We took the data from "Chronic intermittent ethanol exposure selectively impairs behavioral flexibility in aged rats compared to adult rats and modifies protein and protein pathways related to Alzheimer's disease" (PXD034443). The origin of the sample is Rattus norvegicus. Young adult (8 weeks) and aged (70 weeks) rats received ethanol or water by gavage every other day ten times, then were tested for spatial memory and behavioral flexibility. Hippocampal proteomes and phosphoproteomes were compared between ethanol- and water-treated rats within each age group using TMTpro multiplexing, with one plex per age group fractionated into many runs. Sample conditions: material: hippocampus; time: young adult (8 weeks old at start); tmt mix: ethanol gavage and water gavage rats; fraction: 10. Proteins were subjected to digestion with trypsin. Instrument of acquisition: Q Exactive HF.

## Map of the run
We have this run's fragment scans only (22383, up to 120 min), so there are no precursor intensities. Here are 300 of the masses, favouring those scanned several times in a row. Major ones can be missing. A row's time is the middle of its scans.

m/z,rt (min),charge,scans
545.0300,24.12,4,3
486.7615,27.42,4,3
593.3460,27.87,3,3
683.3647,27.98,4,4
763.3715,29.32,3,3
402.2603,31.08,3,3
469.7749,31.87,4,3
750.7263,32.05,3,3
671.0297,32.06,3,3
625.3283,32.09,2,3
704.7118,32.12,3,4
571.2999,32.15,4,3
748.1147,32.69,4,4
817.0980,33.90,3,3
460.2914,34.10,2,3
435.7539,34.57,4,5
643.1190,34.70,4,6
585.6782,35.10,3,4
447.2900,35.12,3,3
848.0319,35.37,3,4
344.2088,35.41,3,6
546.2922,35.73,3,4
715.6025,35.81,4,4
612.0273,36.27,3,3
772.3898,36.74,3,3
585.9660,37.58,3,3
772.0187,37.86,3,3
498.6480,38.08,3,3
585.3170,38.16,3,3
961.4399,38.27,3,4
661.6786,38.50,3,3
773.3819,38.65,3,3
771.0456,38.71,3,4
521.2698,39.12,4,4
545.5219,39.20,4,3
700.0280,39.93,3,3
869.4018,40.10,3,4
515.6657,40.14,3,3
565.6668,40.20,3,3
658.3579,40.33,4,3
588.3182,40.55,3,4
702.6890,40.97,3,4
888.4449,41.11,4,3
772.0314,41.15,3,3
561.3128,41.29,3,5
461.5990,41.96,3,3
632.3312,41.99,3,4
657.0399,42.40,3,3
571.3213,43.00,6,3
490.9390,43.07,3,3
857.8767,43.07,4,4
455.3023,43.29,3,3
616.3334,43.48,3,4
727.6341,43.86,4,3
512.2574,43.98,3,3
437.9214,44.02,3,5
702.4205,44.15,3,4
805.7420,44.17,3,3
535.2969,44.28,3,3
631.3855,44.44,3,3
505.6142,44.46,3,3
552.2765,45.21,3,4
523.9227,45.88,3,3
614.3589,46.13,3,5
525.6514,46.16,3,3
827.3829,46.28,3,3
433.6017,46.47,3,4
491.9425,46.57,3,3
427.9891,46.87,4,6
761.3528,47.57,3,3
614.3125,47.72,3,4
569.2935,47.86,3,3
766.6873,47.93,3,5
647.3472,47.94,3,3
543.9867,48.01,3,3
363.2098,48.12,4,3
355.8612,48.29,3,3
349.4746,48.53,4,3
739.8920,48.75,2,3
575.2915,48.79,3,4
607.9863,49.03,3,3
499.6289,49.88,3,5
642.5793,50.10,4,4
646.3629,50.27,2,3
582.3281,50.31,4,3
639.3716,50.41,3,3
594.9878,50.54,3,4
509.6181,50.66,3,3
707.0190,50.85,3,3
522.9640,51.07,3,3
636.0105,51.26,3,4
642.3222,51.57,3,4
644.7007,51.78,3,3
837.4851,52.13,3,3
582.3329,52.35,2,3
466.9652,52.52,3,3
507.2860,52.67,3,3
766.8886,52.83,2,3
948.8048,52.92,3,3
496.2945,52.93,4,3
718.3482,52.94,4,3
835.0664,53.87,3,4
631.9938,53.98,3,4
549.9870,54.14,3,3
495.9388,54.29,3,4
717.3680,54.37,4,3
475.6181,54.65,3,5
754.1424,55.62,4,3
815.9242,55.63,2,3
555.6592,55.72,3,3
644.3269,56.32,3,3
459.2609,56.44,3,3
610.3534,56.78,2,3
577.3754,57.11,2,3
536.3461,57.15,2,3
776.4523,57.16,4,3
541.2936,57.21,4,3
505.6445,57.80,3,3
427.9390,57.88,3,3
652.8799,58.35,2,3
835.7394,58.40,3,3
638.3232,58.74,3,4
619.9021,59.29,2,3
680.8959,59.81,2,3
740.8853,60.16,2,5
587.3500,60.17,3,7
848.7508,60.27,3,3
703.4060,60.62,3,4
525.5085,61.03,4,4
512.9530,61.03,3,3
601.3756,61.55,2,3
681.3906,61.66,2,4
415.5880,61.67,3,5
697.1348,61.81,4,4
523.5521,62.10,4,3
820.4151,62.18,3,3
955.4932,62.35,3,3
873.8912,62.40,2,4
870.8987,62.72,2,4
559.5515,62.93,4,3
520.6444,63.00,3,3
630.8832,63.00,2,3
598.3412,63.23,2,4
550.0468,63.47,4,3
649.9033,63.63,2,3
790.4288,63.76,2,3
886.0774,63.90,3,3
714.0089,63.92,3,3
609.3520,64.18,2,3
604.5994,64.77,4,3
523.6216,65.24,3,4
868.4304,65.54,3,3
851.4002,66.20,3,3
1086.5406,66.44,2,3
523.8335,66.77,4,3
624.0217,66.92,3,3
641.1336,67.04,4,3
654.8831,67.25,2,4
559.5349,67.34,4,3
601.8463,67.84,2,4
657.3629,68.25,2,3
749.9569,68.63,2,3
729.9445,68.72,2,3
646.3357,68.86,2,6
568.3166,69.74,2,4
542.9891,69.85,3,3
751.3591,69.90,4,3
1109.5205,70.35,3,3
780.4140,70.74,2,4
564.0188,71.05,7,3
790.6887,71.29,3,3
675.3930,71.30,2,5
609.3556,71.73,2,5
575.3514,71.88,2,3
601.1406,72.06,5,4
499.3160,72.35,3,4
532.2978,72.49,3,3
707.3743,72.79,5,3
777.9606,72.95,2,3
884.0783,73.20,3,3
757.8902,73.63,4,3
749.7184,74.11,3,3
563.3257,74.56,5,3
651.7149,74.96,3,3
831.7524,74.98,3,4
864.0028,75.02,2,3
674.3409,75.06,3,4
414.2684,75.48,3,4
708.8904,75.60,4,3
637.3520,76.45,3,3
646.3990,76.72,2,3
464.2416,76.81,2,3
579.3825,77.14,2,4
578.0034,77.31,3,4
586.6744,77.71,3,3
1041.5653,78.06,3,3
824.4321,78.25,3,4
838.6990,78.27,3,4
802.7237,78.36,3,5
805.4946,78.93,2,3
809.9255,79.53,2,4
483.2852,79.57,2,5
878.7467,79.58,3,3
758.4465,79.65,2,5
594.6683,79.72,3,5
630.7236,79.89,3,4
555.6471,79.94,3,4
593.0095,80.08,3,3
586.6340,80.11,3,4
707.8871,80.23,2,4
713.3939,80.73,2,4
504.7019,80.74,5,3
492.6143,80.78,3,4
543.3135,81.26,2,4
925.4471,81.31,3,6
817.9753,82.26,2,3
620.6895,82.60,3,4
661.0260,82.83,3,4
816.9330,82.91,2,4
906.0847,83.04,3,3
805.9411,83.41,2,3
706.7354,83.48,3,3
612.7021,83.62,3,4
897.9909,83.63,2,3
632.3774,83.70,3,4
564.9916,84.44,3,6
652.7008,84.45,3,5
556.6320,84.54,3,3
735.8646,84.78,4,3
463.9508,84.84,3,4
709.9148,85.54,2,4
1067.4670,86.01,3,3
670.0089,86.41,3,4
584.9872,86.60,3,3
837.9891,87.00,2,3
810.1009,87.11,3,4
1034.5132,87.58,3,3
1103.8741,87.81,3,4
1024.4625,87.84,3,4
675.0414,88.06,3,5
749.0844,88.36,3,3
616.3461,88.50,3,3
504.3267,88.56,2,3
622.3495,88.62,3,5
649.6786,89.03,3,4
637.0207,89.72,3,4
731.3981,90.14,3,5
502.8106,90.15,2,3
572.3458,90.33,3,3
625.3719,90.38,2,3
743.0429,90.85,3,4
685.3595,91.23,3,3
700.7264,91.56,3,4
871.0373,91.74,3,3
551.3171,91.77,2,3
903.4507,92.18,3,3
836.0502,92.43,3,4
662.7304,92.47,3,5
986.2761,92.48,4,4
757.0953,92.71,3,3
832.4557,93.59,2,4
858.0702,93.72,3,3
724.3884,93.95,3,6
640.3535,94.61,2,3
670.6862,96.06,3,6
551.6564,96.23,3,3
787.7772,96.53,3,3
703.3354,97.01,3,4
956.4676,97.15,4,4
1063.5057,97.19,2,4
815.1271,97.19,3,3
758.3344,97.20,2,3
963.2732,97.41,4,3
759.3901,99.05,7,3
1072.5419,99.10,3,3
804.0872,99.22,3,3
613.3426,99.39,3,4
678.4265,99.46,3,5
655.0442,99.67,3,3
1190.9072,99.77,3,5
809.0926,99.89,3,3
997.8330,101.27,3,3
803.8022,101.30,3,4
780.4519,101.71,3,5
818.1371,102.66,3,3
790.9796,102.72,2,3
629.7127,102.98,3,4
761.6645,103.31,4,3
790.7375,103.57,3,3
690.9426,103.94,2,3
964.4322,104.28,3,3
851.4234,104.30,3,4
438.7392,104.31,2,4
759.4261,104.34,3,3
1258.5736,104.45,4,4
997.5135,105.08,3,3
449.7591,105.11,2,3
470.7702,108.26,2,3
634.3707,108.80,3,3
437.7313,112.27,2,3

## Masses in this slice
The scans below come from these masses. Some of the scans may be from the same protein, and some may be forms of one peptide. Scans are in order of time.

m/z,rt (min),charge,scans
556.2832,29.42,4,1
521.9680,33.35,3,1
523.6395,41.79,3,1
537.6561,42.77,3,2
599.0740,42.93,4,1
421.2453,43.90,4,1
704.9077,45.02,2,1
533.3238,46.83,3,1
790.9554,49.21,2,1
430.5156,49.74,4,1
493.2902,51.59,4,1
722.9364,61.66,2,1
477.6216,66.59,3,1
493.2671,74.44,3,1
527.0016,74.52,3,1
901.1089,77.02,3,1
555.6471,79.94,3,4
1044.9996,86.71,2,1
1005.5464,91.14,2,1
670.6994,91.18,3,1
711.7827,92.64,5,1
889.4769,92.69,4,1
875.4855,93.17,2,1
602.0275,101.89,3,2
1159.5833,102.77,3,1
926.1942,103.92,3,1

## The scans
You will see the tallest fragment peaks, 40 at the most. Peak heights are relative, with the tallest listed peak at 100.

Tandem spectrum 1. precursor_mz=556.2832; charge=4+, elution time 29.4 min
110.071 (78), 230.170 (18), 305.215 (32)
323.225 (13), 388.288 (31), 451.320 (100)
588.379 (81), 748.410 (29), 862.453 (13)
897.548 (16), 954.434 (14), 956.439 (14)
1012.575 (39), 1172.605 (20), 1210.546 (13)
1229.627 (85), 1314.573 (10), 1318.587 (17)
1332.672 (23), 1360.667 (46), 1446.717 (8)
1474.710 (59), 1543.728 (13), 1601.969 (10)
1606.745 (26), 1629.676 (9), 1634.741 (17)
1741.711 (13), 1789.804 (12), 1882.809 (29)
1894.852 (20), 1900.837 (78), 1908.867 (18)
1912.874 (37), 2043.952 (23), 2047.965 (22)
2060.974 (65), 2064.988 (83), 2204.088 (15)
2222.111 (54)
Possible peptides:
- [+304.2071]-C[+57.0215]K[+304.2071]DC[+57.0215]GMNC[+57.0215]HK[+304.2071] - 99%
Protein: RAS guanyl-releasing protein 1 (Rasgrp1, Q9R1K8)
Assignments:
y1	451.320
y2	588.379
y3	748.410
y4	862.453
y7	1210.546
b2	897.548
b3	1012.575
b4	1172.605
b5	1229.627
b6	1360.667
b7	1474.710
b8	1634.741
a6	1332.672
a7	1446.717
a8	1606.745
p	2222.111
immonium H	110.071
tag ion	305.215

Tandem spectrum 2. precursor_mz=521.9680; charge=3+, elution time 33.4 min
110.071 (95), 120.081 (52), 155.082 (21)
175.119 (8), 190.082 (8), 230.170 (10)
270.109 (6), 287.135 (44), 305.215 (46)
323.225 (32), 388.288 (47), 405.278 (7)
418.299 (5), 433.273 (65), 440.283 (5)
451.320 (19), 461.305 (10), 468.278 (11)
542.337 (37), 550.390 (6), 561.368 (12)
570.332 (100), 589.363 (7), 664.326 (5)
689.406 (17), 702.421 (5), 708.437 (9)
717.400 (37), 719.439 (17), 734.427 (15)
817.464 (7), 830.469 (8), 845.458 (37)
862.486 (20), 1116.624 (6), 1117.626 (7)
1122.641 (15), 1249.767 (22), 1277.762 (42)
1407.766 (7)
Possible peptides:
- [+304.2071]-QHFQK[+304.2071]PGN - 99%
Protein: MICOS complex subunit (Apoo, M0R7V3)
Assignments:
y2	190.082
y3	287.135
y4	719.439
b1	433.273
b2	570.332
b3	717.400
b4	845.458
b5	1277.762
y3-NH3	270.109
y5-NH3	830.469
a1	405.278
a2	542.337
a3	689.406
a4	817.464
a5	1249.767
internal PG	155.082
internal QK[+304.2071]	561.368
internal FQK[+304.2071]	708.437
immonium H	110.071
immonium F	120.081
tag ion	305.215

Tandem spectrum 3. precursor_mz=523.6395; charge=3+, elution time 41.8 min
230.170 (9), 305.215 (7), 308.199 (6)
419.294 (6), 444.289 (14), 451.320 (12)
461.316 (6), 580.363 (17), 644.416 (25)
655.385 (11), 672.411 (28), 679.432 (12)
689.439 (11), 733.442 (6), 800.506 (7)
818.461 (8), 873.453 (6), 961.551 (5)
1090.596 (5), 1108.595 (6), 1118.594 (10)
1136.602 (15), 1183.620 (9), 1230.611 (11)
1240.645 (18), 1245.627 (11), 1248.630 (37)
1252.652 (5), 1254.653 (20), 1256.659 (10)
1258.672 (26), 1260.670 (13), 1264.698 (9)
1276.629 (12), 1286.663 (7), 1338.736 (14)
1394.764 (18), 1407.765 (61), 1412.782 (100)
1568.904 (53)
Possible peptides:
- [+304.2071]-RPGGW[+31.9898]VEK[+304.2071] - 90%
Protein: Sodium/potassium-transporting ATPase subunit alpha-1 (Atp1a1, P06685)
Assignments:
y1	451.320
y2	580.363
y3	679.432
y7	1108.595
b1	461.316
b3^2	308.199
b4	672.411
b7	1118.594
y7-H2O	1090.596
b4-NH3	655.385
b5-NH3	873.453
a4	644.416
p	1568.904
tag ion	305.215

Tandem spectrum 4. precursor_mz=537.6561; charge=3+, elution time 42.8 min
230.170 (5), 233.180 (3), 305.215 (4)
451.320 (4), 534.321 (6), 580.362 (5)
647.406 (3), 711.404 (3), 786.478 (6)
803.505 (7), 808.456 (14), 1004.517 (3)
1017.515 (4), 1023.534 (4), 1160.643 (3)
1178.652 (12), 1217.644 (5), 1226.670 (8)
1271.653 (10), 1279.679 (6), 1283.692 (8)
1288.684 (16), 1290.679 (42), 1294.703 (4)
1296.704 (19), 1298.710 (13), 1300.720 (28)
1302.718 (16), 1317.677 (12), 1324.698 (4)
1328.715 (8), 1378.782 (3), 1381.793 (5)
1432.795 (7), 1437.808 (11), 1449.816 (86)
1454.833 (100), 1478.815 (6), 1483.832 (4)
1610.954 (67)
Possible peptides:
- [+304.2071]-TAGLRPMEK[+304.2071] - 90%
Protein: Glycylpeptide N-tetradecanoyltransferase 1 (Nmt1, Q8K1Q0)
Assignments:
y1	451.320
y2	580.362
y3	711.404
y4	808.456
b3	534.321
b4	647.406
b5	803.505
b8	1160.643
b5-NH3	786.478
p	1610.954
tag ion	305.215

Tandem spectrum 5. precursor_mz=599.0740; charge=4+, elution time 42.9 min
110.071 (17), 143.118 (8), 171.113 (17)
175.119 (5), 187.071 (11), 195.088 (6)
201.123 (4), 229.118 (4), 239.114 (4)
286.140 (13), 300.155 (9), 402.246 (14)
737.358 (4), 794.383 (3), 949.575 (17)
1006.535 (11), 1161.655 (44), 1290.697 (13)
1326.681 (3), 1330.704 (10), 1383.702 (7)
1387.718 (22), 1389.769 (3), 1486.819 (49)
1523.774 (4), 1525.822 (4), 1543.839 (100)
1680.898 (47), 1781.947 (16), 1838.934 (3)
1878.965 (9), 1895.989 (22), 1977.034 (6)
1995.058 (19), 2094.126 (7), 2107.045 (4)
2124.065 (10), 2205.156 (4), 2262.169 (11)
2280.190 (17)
Possible peptides:
- LGEVVNTHGPVEPDK[+304.2071]DNIR - 99%
Protein: Glycylpeptide N-tetradecanoyltransferase 1 (Nmt1, Q8K1Q0)
Assignments:
y1	175.119
y3	402.246
y5	949.575
y7	1161.655
y8	1290.697
y9	1389.769
y10	1486.819
y11	1543.839
y12	1680.898
y13	1781.947
y14	1895.989
y15	1995.058
y16	2094.126
y18	2280.190
b2	171.113
b3	300.155
y11-H2O	1525.822
y14-NH3	1878.965
y15-H2O	1977.034
y17-H2O	2205.156
y18-H2O	2262.169
a2	143.118
internal GE	187.071
internal HG	195.088
internal EV-CO	201.123
internal EV	229.118
internal TH	239.114
internal GEV	286.140
immonium H	110.071

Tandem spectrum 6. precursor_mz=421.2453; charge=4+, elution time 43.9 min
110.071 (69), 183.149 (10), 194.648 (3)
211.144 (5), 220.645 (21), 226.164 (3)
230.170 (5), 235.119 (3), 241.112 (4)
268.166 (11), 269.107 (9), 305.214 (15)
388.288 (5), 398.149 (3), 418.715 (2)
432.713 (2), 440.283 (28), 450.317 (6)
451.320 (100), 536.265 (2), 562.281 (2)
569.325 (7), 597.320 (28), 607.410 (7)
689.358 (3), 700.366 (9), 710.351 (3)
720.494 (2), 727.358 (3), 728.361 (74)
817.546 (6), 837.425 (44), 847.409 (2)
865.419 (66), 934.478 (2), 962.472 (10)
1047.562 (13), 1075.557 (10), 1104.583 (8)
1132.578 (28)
Possible peptides:
- [+304.2071]-YEMHPLGVK[+304.2071] - 99%
Protein: D-beta-hydroxybutyrate dehydrogenase, mitochondrial (Bdh1, P29147)
Assignments:
y1	451.320
y1^2	226.164
y3	607.410
y4	720.494
y5	817.546
b2	597.320
b3	728.361
b4	865.419
b5	962.472
b6	1075.557
b7	1132.578
b3-H2O	710.351
b4-H2O	847.409
a1	440.283
a2	569.325
a3	700.366
a4	837.425
a5	934.478
a6	1047.562
a7	1104.583
internal PL-CO	183.149
internal PL	211.144
internal HP	235.119
internal MH-CO	241.112
internal PLG	268.166
internal MH	269.107
internal EMH	398.149
immonium H	110.071
tag ion	305.214

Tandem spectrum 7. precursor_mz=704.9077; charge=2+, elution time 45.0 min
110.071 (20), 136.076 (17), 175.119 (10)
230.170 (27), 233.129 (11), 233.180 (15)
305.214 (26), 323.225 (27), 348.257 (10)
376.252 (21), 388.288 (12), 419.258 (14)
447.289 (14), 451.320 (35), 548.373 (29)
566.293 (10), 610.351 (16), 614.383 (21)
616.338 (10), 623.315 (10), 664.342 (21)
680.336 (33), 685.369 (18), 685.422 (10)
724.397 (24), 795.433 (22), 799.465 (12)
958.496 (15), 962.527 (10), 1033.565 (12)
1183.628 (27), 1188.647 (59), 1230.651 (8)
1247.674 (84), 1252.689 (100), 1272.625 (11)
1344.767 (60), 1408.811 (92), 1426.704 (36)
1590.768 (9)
Possible peptides:
- [+304.2071]-AAYNAYK[+304.2071] - 99%
Protein: endothelin-converting enzyme 1 (Ece2, A0A8I6ATJ1)
Assignments:
y1	451.320
y2	614.383
y3	685.422
y4	799.465
y5	962.527
y6	1033.565
b1	376.252
b2	447.289
b3	610.351
b4	724.397
b5	795.433
b6	958.496
a1	348.257
p	1408.811
immonium Y	136.076
tag ion	305.214

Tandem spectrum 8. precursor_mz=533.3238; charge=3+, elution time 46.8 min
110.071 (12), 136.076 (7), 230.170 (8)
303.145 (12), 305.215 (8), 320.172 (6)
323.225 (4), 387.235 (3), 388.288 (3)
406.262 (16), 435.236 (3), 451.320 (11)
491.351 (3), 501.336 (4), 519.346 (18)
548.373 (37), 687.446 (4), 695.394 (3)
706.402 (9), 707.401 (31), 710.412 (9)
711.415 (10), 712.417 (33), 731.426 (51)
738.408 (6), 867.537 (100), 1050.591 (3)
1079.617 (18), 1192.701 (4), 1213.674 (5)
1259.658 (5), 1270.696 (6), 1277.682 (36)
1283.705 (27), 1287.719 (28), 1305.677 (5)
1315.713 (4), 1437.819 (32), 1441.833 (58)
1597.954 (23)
Possible peptides:
- [+304.2071]-TIPDYRPK[+304.2071] - 99%
Protein: Polypeptide N-acetylgalactosaminyltransferase (Galnt9, D3ZQA1)
Assignments:
y1	451.320
y2	548.373
y4	867.537
y6	1079.617
y7	1192.701
b1	406.262
b2	519.346
b4	731.426
b6	1050.591
y3-NH3	687.446
b2-H2O	501.336
a2	491.351
p	1597.954
internal YR	320.172
immonium Y	136.076
tag ion	305.215

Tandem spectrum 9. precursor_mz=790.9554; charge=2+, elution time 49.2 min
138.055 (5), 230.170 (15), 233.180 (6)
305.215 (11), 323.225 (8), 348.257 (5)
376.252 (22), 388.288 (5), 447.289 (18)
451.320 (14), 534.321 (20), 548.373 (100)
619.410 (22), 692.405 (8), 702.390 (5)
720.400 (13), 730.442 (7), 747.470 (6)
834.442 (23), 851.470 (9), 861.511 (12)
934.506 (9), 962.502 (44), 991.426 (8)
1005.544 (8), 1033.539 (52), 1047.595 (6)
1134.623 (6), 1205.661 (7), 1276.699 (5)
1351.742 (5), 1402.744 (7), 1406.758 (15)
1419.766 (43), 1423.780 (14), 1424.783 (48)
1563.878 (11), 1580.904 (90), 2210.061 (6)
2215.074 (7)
Possible peptides:
- [+304.2071]-AASWNQAPK[+304.2071] - 99%
Protein: Synaptotagmin-13 (Syt13, Q925B5)
Assignments:
y1	451.320
y2	548.373
y3	619.410
y4	747.470
y5	861.511
y6	1047.595
y7	1134.623
y8	1205.661
b1	376.252
b2	447.289
b3	534.321
b4	720.400
b5	834.442
b6	962.502
b7	1033.539
y4-NH3	730.442
b4-H2O	702.390
a1	348.257
a4	692.405
a6	934.506
a7	1005.544
p	1580.904
tag ion	305.215

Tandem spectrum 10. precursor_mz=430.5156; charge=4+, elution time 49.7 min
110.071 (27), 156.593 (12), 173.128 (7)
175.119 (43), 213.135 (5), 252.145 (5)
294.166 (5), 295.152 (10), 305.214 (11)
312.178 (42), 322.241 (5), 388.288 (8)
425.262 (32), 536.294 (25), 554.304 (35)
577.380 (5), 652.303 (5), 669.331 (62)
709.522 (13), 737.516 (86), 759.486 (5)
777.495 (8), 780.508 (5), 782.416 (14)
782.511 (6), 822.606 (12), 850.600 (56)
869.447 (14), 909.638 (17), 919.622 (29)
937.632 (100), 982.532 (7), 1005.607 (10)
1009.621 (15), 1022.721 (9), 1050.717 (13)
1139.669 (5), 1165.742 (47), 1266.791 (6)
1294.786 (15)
Possible peptides:
- [+304.2071]-K[+304.2071]LSLDELHR - 99%
Protein: Sodium/potassium-transporting ATPase subunit alpha-1 (Atp1a1, P06685)
Assignments:
y1	175.119
y2	312.178
y2^2	156.593
y3	425.262
y3^2	213.135
y4	554.304
y5	669.331
y6	782.416
y7	869.447
y8	982.532
b1	737.516
b2	850.600
b3	937.632
b4	1050.717
b5	1165.742
b6	1294.786
y2-H2O	294.166
y2-NH3	295.152
y4-H2O	536.294
y5-NH3	652.303
b3-H2O	919.622
a1	709.522
a2	822.606
a3	909.638
a4	1022.721
a6	1266.791
immonium H	110.071
tag ion	305.214

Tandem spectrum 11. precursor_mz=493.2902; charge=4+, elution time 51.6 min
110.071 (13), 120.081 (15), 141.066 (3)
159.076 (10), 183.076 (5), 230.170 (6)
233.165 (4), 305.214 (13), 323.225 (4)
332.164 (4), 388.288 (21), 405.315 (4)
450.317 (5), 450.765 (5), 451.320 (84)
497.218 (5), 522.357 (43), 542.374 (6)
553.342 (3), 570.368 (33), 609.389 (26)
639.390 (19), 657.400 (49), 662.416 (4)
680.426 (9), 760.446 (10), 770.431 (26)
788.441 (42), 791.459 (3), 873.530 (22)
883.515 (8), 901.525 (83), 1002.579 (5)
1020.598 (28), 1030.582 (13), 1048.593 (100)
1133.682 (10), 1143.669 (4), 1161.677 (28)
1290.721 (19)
Possible peptides:
- K[+304.2071]HSMLFIEASAK[+304.2071] - 98%
Protein: Ras-related protein Rab-18 (Rab18, Q5EB77)
Assignments:
y1	451.320
y2	522.357
y3	609.389
y4	680.426
b2	570.368
b3	657.400
b4	788.441
b5	901.525
b6	1048.593
b7	1161.677
b8	1290.721
y4-H2O	662.416
y5-H2O	791.459
b2-NH3	553.342
b3-H2O	639.390
b4-H2O	770.431
b5-H2O	883.515
b6-H2O	1030.582
b7-H2O	1143.669
a1	405.315
a2	542.374
a4	760.446
a5	873.530
a6	1020.598
a7	1133.682
internal AS-H2O	141.066
internal AS	159.076
internal SML	332.164
immonium H	110.071
immonium F	120.081
tag ion	305.214

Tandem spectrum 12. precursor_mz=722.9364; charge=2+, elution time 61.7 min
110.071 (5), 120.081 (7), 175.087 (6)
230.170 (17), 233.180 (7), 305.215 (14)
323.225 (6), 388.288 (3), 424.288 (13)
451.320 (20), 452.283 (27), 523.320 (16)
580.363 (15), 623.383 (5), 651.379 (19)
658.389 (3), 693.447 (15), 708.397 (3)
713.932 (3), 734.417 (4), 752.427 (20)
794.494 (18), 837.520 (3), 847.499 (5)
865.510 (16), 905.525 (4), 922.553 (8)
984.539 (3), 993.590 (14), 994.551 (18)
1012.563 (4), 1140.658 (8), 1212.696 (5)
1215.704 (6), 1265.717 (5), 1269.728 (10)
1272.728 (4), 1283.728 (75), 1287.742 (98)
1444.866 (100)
Possible peptides:
- [+304.2071]-FAQTLEK[+304.2071] - 99%
Protein: Isocitrate dehydrogenase [NADP], mitochondrial (Idh2, P56574)
Assignments:
y1	451.320
y2	580.363
y3	693.447
y4	794.494
y5	922.553
y6	993.590
b1	452.283
b2	523.320
b3	651.379
b4	752.427
b5	865.510
b6	994.551
y5-NH3	905.525
b4-H2O	734.417
b5-H2O	847.499
a1	424.288
a3	623.383
a5	837.520
p-H2O^2	713.932
p	1444.866
immonium F	120.081
tag ion	305.215

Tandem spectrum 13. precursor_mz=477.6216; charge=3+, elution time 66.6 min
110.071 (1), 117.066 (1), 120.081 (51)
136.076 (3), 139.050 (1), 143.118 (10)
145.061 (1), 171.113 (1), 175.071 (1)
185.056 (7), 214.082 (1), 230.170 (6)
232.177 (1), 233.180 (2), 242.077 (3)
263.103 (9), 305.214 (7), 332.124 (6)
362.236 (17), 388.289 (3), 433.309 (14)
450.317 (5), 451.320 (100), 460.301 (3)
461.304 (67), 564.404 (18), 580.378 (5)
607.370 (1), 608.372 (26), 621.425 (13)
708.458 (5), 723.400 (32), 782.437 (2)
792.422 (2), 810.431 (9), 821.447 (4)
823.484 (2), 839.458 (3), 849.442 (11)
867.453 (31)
Possible peptides:
- [+304.2071]-GVFDSGLK[+304.2071] - 99%
Protein: Succinate--CoA ligase [GDP-forming] subunit beta, mitochondrial (Suclg2, A0A8I6AHY6)
Assignments:
y1	451.320
y2	564.404
y3	621.425
y4	708.458
y5	823.484
b1	362.236
b2	461.304
b3	608.372
b4	723.400
b5	810.431
b6	867.453
b5-H2O	792.422
b6-H2O	849.442
a2	433.309
a3	580.378
a5	782.437
a6	839.458
internal SG-CO	117.066
internal GL-CO	143.118
internal SG	145.061
internal GL	171.113
internal FD	263.103
immonium F	120.081
tag ion	305.214

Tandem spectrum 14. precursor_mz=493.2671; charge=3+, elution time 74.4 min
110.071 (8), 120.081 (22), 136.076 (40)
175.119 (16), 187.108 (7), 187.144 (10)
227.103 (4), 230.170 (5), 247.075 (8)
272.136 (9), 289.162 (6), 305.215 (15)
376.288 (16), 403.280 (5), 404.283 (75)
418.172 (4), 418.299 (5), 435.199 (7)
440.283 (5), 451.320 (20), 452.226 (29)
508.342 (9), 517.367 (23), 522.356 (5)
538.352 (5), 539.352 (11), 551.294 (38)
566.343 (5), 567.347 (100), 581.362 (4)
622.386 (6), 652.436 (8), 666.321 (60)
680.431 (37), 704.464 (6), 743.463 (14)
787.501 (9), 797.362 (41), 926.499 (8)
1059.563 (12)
Possible peptides:
- [+304.2071]-VYIMDVYNR isolated at M+1 - 99%
Protein: Histone deacetylase 11 (Hdac11, A0ABK0KYX2)
Assignments:
y1	175.119
y2	289.162
y3	452.226
y4	551.294
y5	666.321
y6	797.362
b1	404.283
b2	567.347
b3	680.431
b5	926.499
y2-NH3	272.136
y3-NH3	435.199
a1	376.288
a2	539.352
a3	652.436
internal MD	247.075
immonium Y	136.076
tag ion	305.215

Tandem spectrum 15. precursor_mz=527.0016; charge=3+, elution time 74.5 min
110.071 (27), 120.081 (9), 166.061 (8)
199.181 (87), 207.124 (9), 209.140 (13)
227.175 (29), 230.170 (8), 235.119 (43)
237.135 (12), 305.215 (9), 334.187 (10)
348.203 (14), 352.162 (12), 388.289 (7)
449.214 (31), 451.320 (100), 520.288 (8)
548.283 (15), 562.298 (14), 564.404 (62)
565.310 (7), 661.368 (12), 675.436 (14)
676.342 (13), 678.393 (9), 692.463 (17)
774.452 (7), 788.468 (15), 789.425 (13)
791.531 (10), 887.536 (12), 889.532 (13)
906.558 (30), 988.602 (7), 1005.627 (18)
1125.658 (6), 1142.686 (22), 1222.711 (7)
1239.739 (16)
Possible peptides:
- LILPHVDVQLK[+304.2071] - 99%
Protein: Isocitrate dehydrogenase [NADP], mitochondrial (Idh2, P56574)
Assignments:
y1	451.320
y2	564.404
y3	692.463
y4	791.531
y5	906.558
y6	1005.627
y7	1142.686
y8	1239.739
b2	227.175
b7	788.468
b8	887.536
y3-NH3	675.436
y5-NH3	889.532
y6-NH3	988.602
y7-NH3	1125.658
y8-NH3	1222.711
a2	199.181
internal PH-CO	207.124
internal HV-CO	209.140
internal PH	235.119
internal HV	237.135
internal PHV	334.187
internal LPH	348.203
internal HVD	352.162
internal PHVD	449.214
internal PHVDV	548.283
internal PHVDVQ	676.342
immonium H	110.071
tag ion	305.215

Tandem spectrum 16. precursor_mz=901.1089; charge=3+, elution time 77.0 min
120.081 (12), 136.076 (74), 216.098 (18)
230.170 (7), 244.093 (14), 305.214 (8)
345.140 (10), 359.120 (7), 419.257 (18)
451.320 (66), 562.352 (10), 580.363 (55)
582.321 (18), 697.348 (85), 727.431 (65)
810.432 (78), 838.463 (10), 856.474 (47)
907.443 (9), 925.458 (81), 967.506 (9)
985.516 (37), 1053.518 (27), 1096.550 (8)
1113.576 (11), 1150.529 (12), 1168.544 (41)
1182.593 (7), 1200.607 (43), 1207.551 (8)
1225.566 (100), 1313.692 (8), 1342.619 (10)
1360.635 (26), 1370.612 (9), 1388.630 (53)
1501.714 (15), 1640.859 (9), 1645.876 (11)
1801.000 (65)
Possible peptides:
- [+304.2071]-NYDLDQDGYISQEEFEK[+304.2071] - 99%
Protein: RAS guanyl-releasing protein 1 (Rasgrp1, Q9R1K8)
Assignments:
y1	451.320
y2	580.363
y3	727.431
y4	856.474
y5	985.516
y6	1113.576
y7	1200.607
y8	1313.692
b1	419.257
b2	582.321
b3	697.348
b4	810.432
b5	925.458
b6	1053.518
b7	1168.544
b8	1225.566
b9	1388.630
b10	1501.714
y2-H2O	562.352
y4-H2O	838.463
y5-H2O	967.506
y6-NH3	1096.550
y7-H2O	1182.593
b5-H2O	907.443
b7-H2O	1150.529
b8-H2O	1207.551
b9-H2O	1370.612
a9	1360.635
internal SQ	216.098
internal DQ	244.093
internal SQE	345.140
internal DQD	359.120
immonium F	120.081
immonium Y	136.076
tag ion	305.214

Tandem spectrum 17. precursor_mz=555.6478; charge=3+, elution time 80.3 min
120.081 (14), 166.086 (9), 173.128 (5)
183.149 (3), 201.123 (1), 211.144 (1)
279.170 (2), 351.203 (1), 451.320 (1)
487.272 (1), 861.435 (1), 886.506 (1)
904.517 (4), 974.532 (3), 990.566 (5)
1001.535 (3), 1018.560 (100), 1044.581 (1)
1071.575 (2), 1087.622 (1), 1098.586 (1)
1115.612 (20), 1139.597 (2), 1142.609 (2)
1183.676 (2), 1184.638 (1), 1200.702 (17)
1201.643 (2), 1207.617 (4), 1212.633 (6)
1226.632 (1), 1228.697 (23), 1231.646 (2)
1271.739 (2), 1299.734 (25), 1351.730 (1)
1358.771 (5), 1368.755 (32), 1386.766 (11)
Possible peptides:
- [+304.2071]-GRPTSTNPIASIF - 99%
Protein: Isocitrate dehydrogenase [NADP], mitochondrial (Idh2, P56574)
Assignments:
y1	166.086
y2	279.170
b6	904.517
b7	1018.560
b8	1115.612
b9	1228.697
b10	1299.734
b11	1386.766
b6-H2O	886.506
b7-NH3	1001.535
b8-NH3	1098.586
b11-H2O	1368.755
a7	990.566
a8	1087.622
a9	1200.702
a10	1271.739
a11	1358.771
internal SI-CO	173.128
internal PI-CO	183.149
internal SI	201.123
internal PI	211.144
immonium F	120.081

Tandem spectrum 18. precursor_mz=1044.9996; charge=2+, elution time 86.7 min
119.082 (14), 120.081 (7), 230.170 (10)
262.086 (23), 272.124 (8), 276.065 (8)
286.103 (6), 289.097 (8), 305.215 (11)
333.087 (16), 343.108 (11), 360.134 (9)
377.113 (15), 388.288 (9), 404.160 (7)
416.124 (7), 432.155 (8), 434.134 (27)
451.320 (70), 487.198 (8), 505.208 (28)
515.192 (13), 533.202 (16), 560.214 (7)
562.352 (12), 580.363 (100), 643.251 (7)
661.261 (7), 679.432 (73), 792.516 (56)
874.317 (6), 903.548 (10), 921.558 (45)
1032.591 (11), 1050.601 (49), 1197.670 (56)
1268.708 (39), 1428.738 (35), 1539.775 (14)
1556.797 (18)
Possible peptides:
- TC[+57.0215]DGVQC[+57.0215]AFEELVEK[+304.2071] - 99%
Protein: Ras-related protein Rab-18 (Rab18, Q5EB77)
Assignments:
y1	451.320
y2	580.363
y3	679.432
y4	792.516
y5	921.558
y6	1050.601
y7	1197.670
y8	1268.708
y9	1428.738
y10	1556.797
b2	262.086
b3	377.113
b4	434.134
b5	533.202
b6	661.261
y2-H2O	562.352
y5-H2O	903.548
y6-H2O	1032.591
y10-NH3	1539.775
b4-H2O	416.124
b5-H2O	515.192
b6-H2O	643.251
b8-H2O	874.317
a5	505.208
internal DGV	272.124
internal C[+57.0215]D	276.065
internal QC[+57.0215]	289.097
internal C[+57.0215]DG	333.087
internal QC[+57.0215]A	360.134
internal C[+57.0215]DGV	432.155
immonium F	120.081
tag ion	305.215

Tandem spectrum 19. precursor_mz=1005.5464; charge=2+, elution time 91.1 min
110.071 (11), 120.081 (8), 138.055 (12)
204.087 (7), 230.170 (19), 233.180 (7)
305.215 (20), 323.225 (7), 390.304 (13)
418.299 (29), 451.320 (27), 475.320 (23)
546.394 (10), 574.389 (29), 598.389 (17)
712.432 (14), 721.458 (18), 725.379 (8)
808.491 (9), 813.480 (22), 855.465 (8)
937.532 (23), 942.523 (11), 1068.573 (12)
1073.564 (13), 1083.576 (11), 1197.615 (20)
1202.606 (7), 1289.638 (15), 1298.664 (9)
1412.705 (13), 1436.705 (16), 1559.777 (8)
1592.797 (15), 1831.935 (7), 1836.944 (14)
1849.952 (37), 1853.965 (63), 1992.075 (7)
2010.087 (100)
Possible peptides:
- [+304.2071]-LGVFSEMETNFK[+304.2071] - 99%
Protein: Fibroblast growth factor (Acidic) intracellular binding protein, isoform CRA_d (Fibp, A6HZ60)
Assignments:
y1	451.320
y2	598.389
y3	712.432
y4	813.480
y5	942.523
y6	1073.564
y7	1202.606
y8	1289.638
y9	1436.705
y11	1592.797
b1	418.299
b2	475.320
b3	574.389
b4	721.458
b5	808.491
b6	937.532
b7	1068.573
b8	1197.615
b9	1298.664
b10	1412.705
b11	1559.777
a1	390.304
a3	546.394
p	2010.087
immonium F	120.081
tag ion	305.215

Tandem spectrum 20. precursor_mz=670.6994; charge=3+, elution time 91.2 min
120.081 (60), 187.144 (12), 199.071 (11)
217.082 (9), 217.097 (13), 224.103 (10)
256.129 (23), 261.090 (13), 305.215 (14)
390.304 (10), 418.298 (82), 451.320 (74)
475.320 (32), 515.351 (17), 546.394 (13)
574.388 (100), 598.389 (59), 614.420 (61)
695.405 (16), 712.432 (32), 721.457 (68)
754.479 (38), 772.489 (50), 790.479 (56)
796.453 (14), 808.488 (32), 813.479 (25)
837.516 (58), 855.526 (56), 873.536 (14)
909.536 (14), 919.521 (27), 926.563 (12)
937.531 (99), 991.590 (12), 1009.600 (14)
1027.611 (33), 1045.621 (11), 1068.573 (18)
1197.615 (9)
Same neutral mass as scan 19, at another charge and at about the same time. Shared peaks include that scan's b5, b6, b7, b8, y1, y2, y3 and y4.
Possible peptides:
- [+304.2071]-LGVFSEMETNFK[+304.2071] - 99%
Protein: Fibroblast growth factor (Acidic) intracellular binding protein, isoform CRA_d (Fibp, A6HZ60)
Assignments:
y1	451.320
y2	598.389
y3	712.432
y4	813.479
b1	418.298
b2	475.320
b3	574.388
b4	721.457
b5	808.488
b6	937.531
b7	1068.573
b8	1197.615
y3-NH3	695.405
y4-NH3	796.453
b5-H2O	790.479
b6-H2O	919.521
a1	390.304
a3	546.394
a6	909.536
internal SE-H2O	199.071
internal SE	217.082
internal EM	261.090
immonium F	120.081
tag ion	305.215

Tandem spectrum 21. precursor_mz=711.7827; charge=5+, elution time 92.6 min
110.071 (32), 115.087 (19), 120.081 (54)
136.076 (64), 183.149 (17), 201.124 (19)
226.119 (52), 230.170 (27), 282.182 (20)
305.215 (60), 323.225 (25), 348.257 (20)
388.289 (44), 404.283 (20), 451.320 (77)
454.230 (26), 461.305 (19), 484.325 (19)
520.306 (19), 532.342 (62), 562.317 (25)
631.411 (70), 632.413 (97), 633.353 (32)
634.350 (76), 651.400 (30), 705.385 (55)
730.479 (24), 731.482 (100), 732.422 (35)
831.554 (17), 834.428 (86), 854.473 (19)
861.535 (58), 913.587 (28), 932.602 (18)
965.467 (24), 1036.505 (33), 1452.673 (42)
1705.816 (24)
Possible peptides:
- [+304.2071]-GGTNAEMAPQIDYTMMVFK[+304.2071]PIAEK[+304.2071] - 90%
Protein: RNA 3'-terminal phosphate cyclase (Rtca, A0A8I6AF49)
Assignments:
y1	451.320
y3	651.400
y5	861.535
b3	520.306
b4	634.350
b5	705.385
b6	834.428
b7	965.467
b8	1036.505
internal PIA	282.182
internal PQID	454.230
immonium F	120.081
immonium Y	136.076
tag ion	305.215

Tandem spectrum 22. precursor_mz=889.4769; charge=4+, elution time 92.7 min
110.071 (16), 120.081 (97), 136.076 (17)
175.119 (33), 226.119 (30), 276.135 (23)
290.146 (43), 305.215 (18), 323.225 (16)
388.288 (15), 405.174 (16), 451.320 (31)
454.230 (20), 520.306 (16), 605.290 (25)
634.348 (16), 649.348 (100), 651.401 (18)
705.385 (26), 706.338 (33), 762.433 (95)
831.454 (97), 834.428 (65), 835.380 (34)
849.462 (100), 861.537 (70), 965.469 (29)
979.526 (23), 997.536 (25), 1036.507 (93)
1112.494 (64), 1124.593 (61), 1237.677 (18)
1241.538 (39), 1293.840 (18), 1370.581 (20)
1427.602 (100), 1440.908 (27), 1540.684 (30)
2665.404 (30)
The same neutral mass as scan 21, in a different charge state and at about the same time. The peaks in common include that scan's b4, b5, b6, b7, b8, y1, y3 and y5.
Possible peptides:
- [+304.2071]-GGTNAEMAPQIDYTMMVFK[+304.2071]PIAEK[+304.2071] - 90%
Protein: RNA 3'-terminal phosphate cyclase (Rtca, A0A8I6AF49)
Assignments:
y1	451.320
y3	651.401
y5	861.537
y6	1293.840
y7	1440.908
b3	520.306
b4	634.348
b5	705.385
b6	834.428
b7	965.469
b8	1036.507
internal PQID	454.230
immonium F	120.081
immonium Y	136.076
tag ion	305.215

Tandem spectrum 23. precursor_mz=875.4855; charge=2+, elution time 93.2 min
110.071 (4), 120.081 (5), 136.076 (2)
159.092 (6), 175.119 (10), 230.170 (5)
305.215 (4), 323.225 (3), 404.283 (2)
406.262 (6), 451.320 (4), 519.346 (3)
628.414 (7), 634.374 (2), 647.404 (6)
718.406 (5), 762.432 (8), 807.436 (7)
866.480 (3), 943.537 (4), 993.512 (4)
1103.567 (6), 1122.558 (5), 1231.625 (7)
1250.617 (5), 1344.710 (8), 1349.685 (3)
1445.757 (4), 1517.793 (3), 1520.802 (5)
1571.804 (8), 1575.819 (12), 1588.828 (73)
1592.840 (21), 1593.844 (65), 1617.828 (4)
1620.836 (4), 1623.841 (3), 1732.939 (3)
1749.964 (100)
Possible peptides:
- [+304.2071]-TLQC[+57.0215]WEQVLLR - 99%
Protein: DmX-like protein 1 (Dmxl1, A0A8I5ZU67)
Assignments:
y1	175.119
y5	628.414
y7	943.537
y8	1103.567
y9	1231.625
y10	1344.710
b1	406.262
b2	519.346
b3	647.404
b4	807.436
b5	993.512
b6	1122.558
b7	1250.617
b8	1349.685
p-H2O^2	866.480
p	1749.964
immonium W	159.092
tag ion	305.215

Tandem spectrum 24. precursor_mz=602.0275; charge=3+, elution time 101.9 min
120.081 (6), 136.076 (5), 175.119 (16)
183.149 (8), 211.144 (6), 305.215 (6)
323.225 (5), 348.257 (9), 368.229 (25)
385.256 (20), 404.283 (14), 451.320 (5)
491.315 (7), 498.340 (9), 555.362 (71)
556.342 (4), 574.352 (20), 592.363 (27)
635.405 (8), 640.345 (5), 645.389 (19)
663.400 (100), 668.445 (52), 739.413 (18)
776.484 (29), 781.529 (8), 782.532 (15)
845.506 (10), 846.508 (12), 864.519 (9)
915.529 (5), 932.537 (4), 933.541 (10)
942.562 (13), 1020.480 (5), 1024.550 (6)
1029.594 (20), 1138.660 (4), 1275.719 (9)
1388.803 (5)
Possible peptides:
- [+304.2071]-VSTALSC[+57.0215]LLGLPLR - 99%
Protein: RNA 3'-terminal phosphate cyclase (Rtca, A0A8I6AF49)
Assignments:
y1	175.119
y3	385.256
y4	498.340
y5	555.362
y6	668.445
y7	781.529
b1	404.283
b2	491.315
b3	592.363
b4	663.400
b5	776.484
y3-NH3	368.229
b3-H2O	574.352
b4-H2O	645.389
b6-H2O	845.506
a4	635.405
internal LP-CO	183.149
internal LP	211.144
tag ion	305.215

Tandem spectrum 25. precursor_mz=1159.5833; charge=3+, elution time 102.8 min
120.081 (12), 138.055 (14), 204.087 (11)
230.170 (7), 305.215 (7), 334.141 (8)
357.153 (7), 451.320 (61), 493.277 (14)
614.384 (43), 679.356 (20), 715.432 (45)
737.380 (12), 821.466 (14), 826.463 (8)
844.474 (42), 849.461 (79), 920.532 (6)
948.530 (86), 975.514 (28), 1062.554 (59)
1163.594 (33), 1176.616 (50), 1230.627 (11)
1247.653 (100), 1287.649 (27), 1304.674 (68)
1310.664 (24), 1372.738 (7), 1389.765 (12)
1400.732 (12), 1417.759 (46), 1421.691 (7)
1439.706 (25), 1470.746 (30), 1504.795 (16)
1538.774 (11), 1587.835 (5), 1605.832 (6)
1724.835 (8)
Possible peptides:
- [+304.2071]-GMWGLVNNAGISTFGEVEFTSMETYK[+304.2071] - 99%
Protein: D-beta-hydroxybutyrate dehydrogenase, mitochondrial (Bdh1, P29147)
Assignments:
y1	451.320
y2	614.384
y3	715.432
y4	844.474
y5	975.514
y7	1163.594
y8	1310.664
y9	1439.706
y10	1538.774
y12	1724.835
b2	493.277
b3	679.356
b5	849.461
b6	948.530
b8	1176.616
b9	1247.653
b10	1304.674
b11	1417.759
b12	1504.795
b13	1605.832
y4-H2O	826.463
y9-H2O	1421.691
b9-NH3	1230.627
b10-NH3	1287.649
b11-NH3	1400.732
b13-H2O	1587.835
a5	821.466
a6	920.532
a11	1389.765
internal FGE	334.141
internal NNAG	357.153
immonium F	120.081
tag ion	305.215

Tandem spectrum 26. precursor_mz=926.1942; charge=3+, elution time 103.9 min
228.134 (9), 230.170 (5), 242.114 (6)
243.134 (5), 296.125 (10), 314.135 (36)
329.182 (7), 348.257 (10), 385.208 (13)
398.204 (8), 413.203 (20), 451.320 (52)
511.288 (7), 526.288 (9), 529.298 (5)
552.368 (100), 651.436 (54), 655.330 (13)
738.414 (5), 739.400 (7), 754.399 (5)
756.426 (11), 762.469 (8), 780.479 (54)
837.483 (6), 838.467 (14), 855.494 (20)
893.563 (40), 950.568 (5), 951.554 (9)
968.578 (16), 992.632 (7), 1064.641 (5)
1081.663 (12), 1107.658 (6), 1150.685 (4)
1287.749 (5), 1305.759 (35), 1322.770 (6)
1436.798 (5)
Possible peptides:
- LNTSIQVVLLSATMPTDVLEVTK[+304.2071] - 99%
Protein: Eukaryotic initiation factor 4A-II (Eif4a2, Q5RKI1)
Assignments:
y1	451.320
y2	552.368
y3	651.436
y4	780.479
y5	893.563
y6	992.632
y7	1107.658
y9	1305.759
y10	1436.798
b2	228.134
b3	329.182
b5	529.298
b7	756.426
b8	855.494
b9	968.578
b10	1081.663
y4-H2O	762.469
y9-H2O	1287.749
b4-H2O	398.204
b5-H2O	511.288
b7-H2O	738.414
b7-NH3	739.400
b8-H2O	837.483
b8-NH3	838.467
b9-H2O	950.568
b9-NH3	951.554
b10-NH3	1064.641
b11-H2O	1150.685
b13-H2O	1322.770
internal LE	243.134
internal PTD-H2O	296.125
internal PTD	314.135
internal PTDV	413.203
internal PTDVL	526.288
internal PTDVLE	655.330

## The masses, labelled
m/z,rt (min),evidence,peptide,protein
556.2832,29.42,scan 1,[+304.2071]-C[+57.0215]K[+304.2071]DC[+57.0215]GMNC[+57.0215]HK[+304.2071],Rasgrp1
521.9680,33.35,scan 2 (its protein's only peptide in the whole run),[+304.2071]-QHFQK[+304.2071]PGN,Apoo (rests on one peptide)
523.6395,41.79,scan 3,[+304.2071]-RPGGW[+31.9898]VEK[+304.2071],Atp1a1
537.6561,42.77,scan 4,[+304.2071]-TAGLRPMEK[+304.2071],Nmt1
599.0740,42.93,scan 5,LGEVVNTHGPVEPDK[+304.2071]DNIR,Nmt1
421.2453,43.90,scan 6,[+304.2071]-YEMHPLGVK[+304.2071],Bdh1
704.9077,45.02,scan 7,[+304.2071]-AAYNAYK[+304.2071],Ece2
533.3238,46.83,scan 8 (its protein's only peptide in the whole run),[+304.2071]-TIPDYRPK[+304.2071],Galnt9 (rests on one peptide)
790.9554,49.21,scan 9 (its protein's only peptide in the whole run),[+304.2071]-AASWNQAPK[+304.2071],Syt13 (rests on one peptide)
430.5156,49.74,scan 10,[+304.2071]-K[+304.2071]LSLDELHR,Atp1a1
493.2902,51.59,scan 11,K[+304.2071]HSMLFIEASAK[+304.2071],Rab18
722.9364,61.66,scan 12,[+304.2071]-FAQTLEK[+304.2071],Idh2
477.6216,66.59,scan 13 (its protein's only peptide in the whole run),[+304.2071]-GVFDSGLK[+304.2071],Suclg2 (rests on one peptide)
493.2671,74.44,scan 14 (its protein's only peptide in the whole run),[+304.2071]-VYIMDVYNR isolated at M+1,Hdac11 (rests on one peptide)
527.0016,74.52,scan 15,LILPHVDVQLK[+304.2071],Idh2
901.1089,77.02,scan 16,[+304.2071]-NYDLDQDGYISQEEFEK[+304.2071],Rasgrp1
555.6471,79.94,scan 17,[+304.2071]-GRPTSTNPIASIF,Idh2
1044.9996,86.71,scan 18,TC[+57.0215]DGVQC[+57.0215]AFEELVEK[+304.2071],Rab18
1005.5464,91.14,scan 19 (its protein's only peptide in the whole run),[+304.2071]-LGVFSEMETNFK[+304.2071],Fibp (rests on one peptide)
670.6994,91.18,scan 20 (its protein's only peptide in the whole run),[+304.2071]-LGVFSEMETNFK[+304.2071],Fibp (rests on one peptide)
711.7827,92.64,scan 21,[+304.2071]-GGTNAEMAPQIDYTMMVFK[+304.2071]PIAEK[+304.2071],Rtca
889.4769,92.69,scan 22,[+304.2071]-GGTNAEMAPQIDYTMMVFK[+304.2071]PIAEK[+304.2071],Rtca
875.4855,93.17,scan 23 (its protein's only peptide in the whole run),[+304.2071]-TLQC[+57.0215]WEQVLLR,Dmxl1 (rests on one peptide)
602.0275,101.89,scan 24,[+304.2071]-VSTALSC[+57.0215]LLGLPLR,Rtca
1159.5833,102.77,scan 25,[+304.2071]-GMWGLVNNAGISTFGEVEFTSMETYK[+304.2071],Bdh1
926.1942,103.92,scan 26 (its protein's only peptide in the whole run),LNTSIQVVLLSATMPTDVLEVTK[+304.2071],Eif4a2 (rests on one peptide)

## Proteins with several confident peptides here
- Scans 1 and 16: 2 peptides of RAS guanyl-releasing protein 1 (Rasgrp1, Q9R1K8). These scans cover residues 481-497 and 572-581 of its 795 residues.
- Scans 3 and 10: 2 peptides of Sodium/potassium-transporting ATPase subunit alpha-1 (Atp1a1, P06685). These scans cover residues 45-53 and 1012-1019 of its 1023 residues.
- Scans 4 and 5: 2 peptides of Glycylpeptide N-tetradecanoyltransferase 1 (Nmt1, Q8K1Q0). These scans cover residues 128-146 and 335-343 of its 496 residues.
- Scans 6 and 25: 2 peptides of D-beta-hydroxybutyrate dehydrogenase, mitochondrial (Bdh1, P29147). These scans cover residues 137-162 and 224-232 of its 343 residues.
- Scans 11 and 18: 2 peptides of Ras-related protein Rab-18 (Rab18, Q5EB77). These scans cover residues 142-168 of its 206 residues.
- Scans 12, 15 and 17: 3 peptides of Isocitrate dehydrogenase [NADP], mitochondrial (Idh2, P56574). These scans cover residues 70-80, 361-373 and 394-400 of its 452 residues.
- Scans 21, 22 and 24: 2 peptides of RNA 3'-terminal phosphate cyclase (Rtca, A0A8I6AF49). These scans cover residues 22-35 and 123-146 of its 366 residues.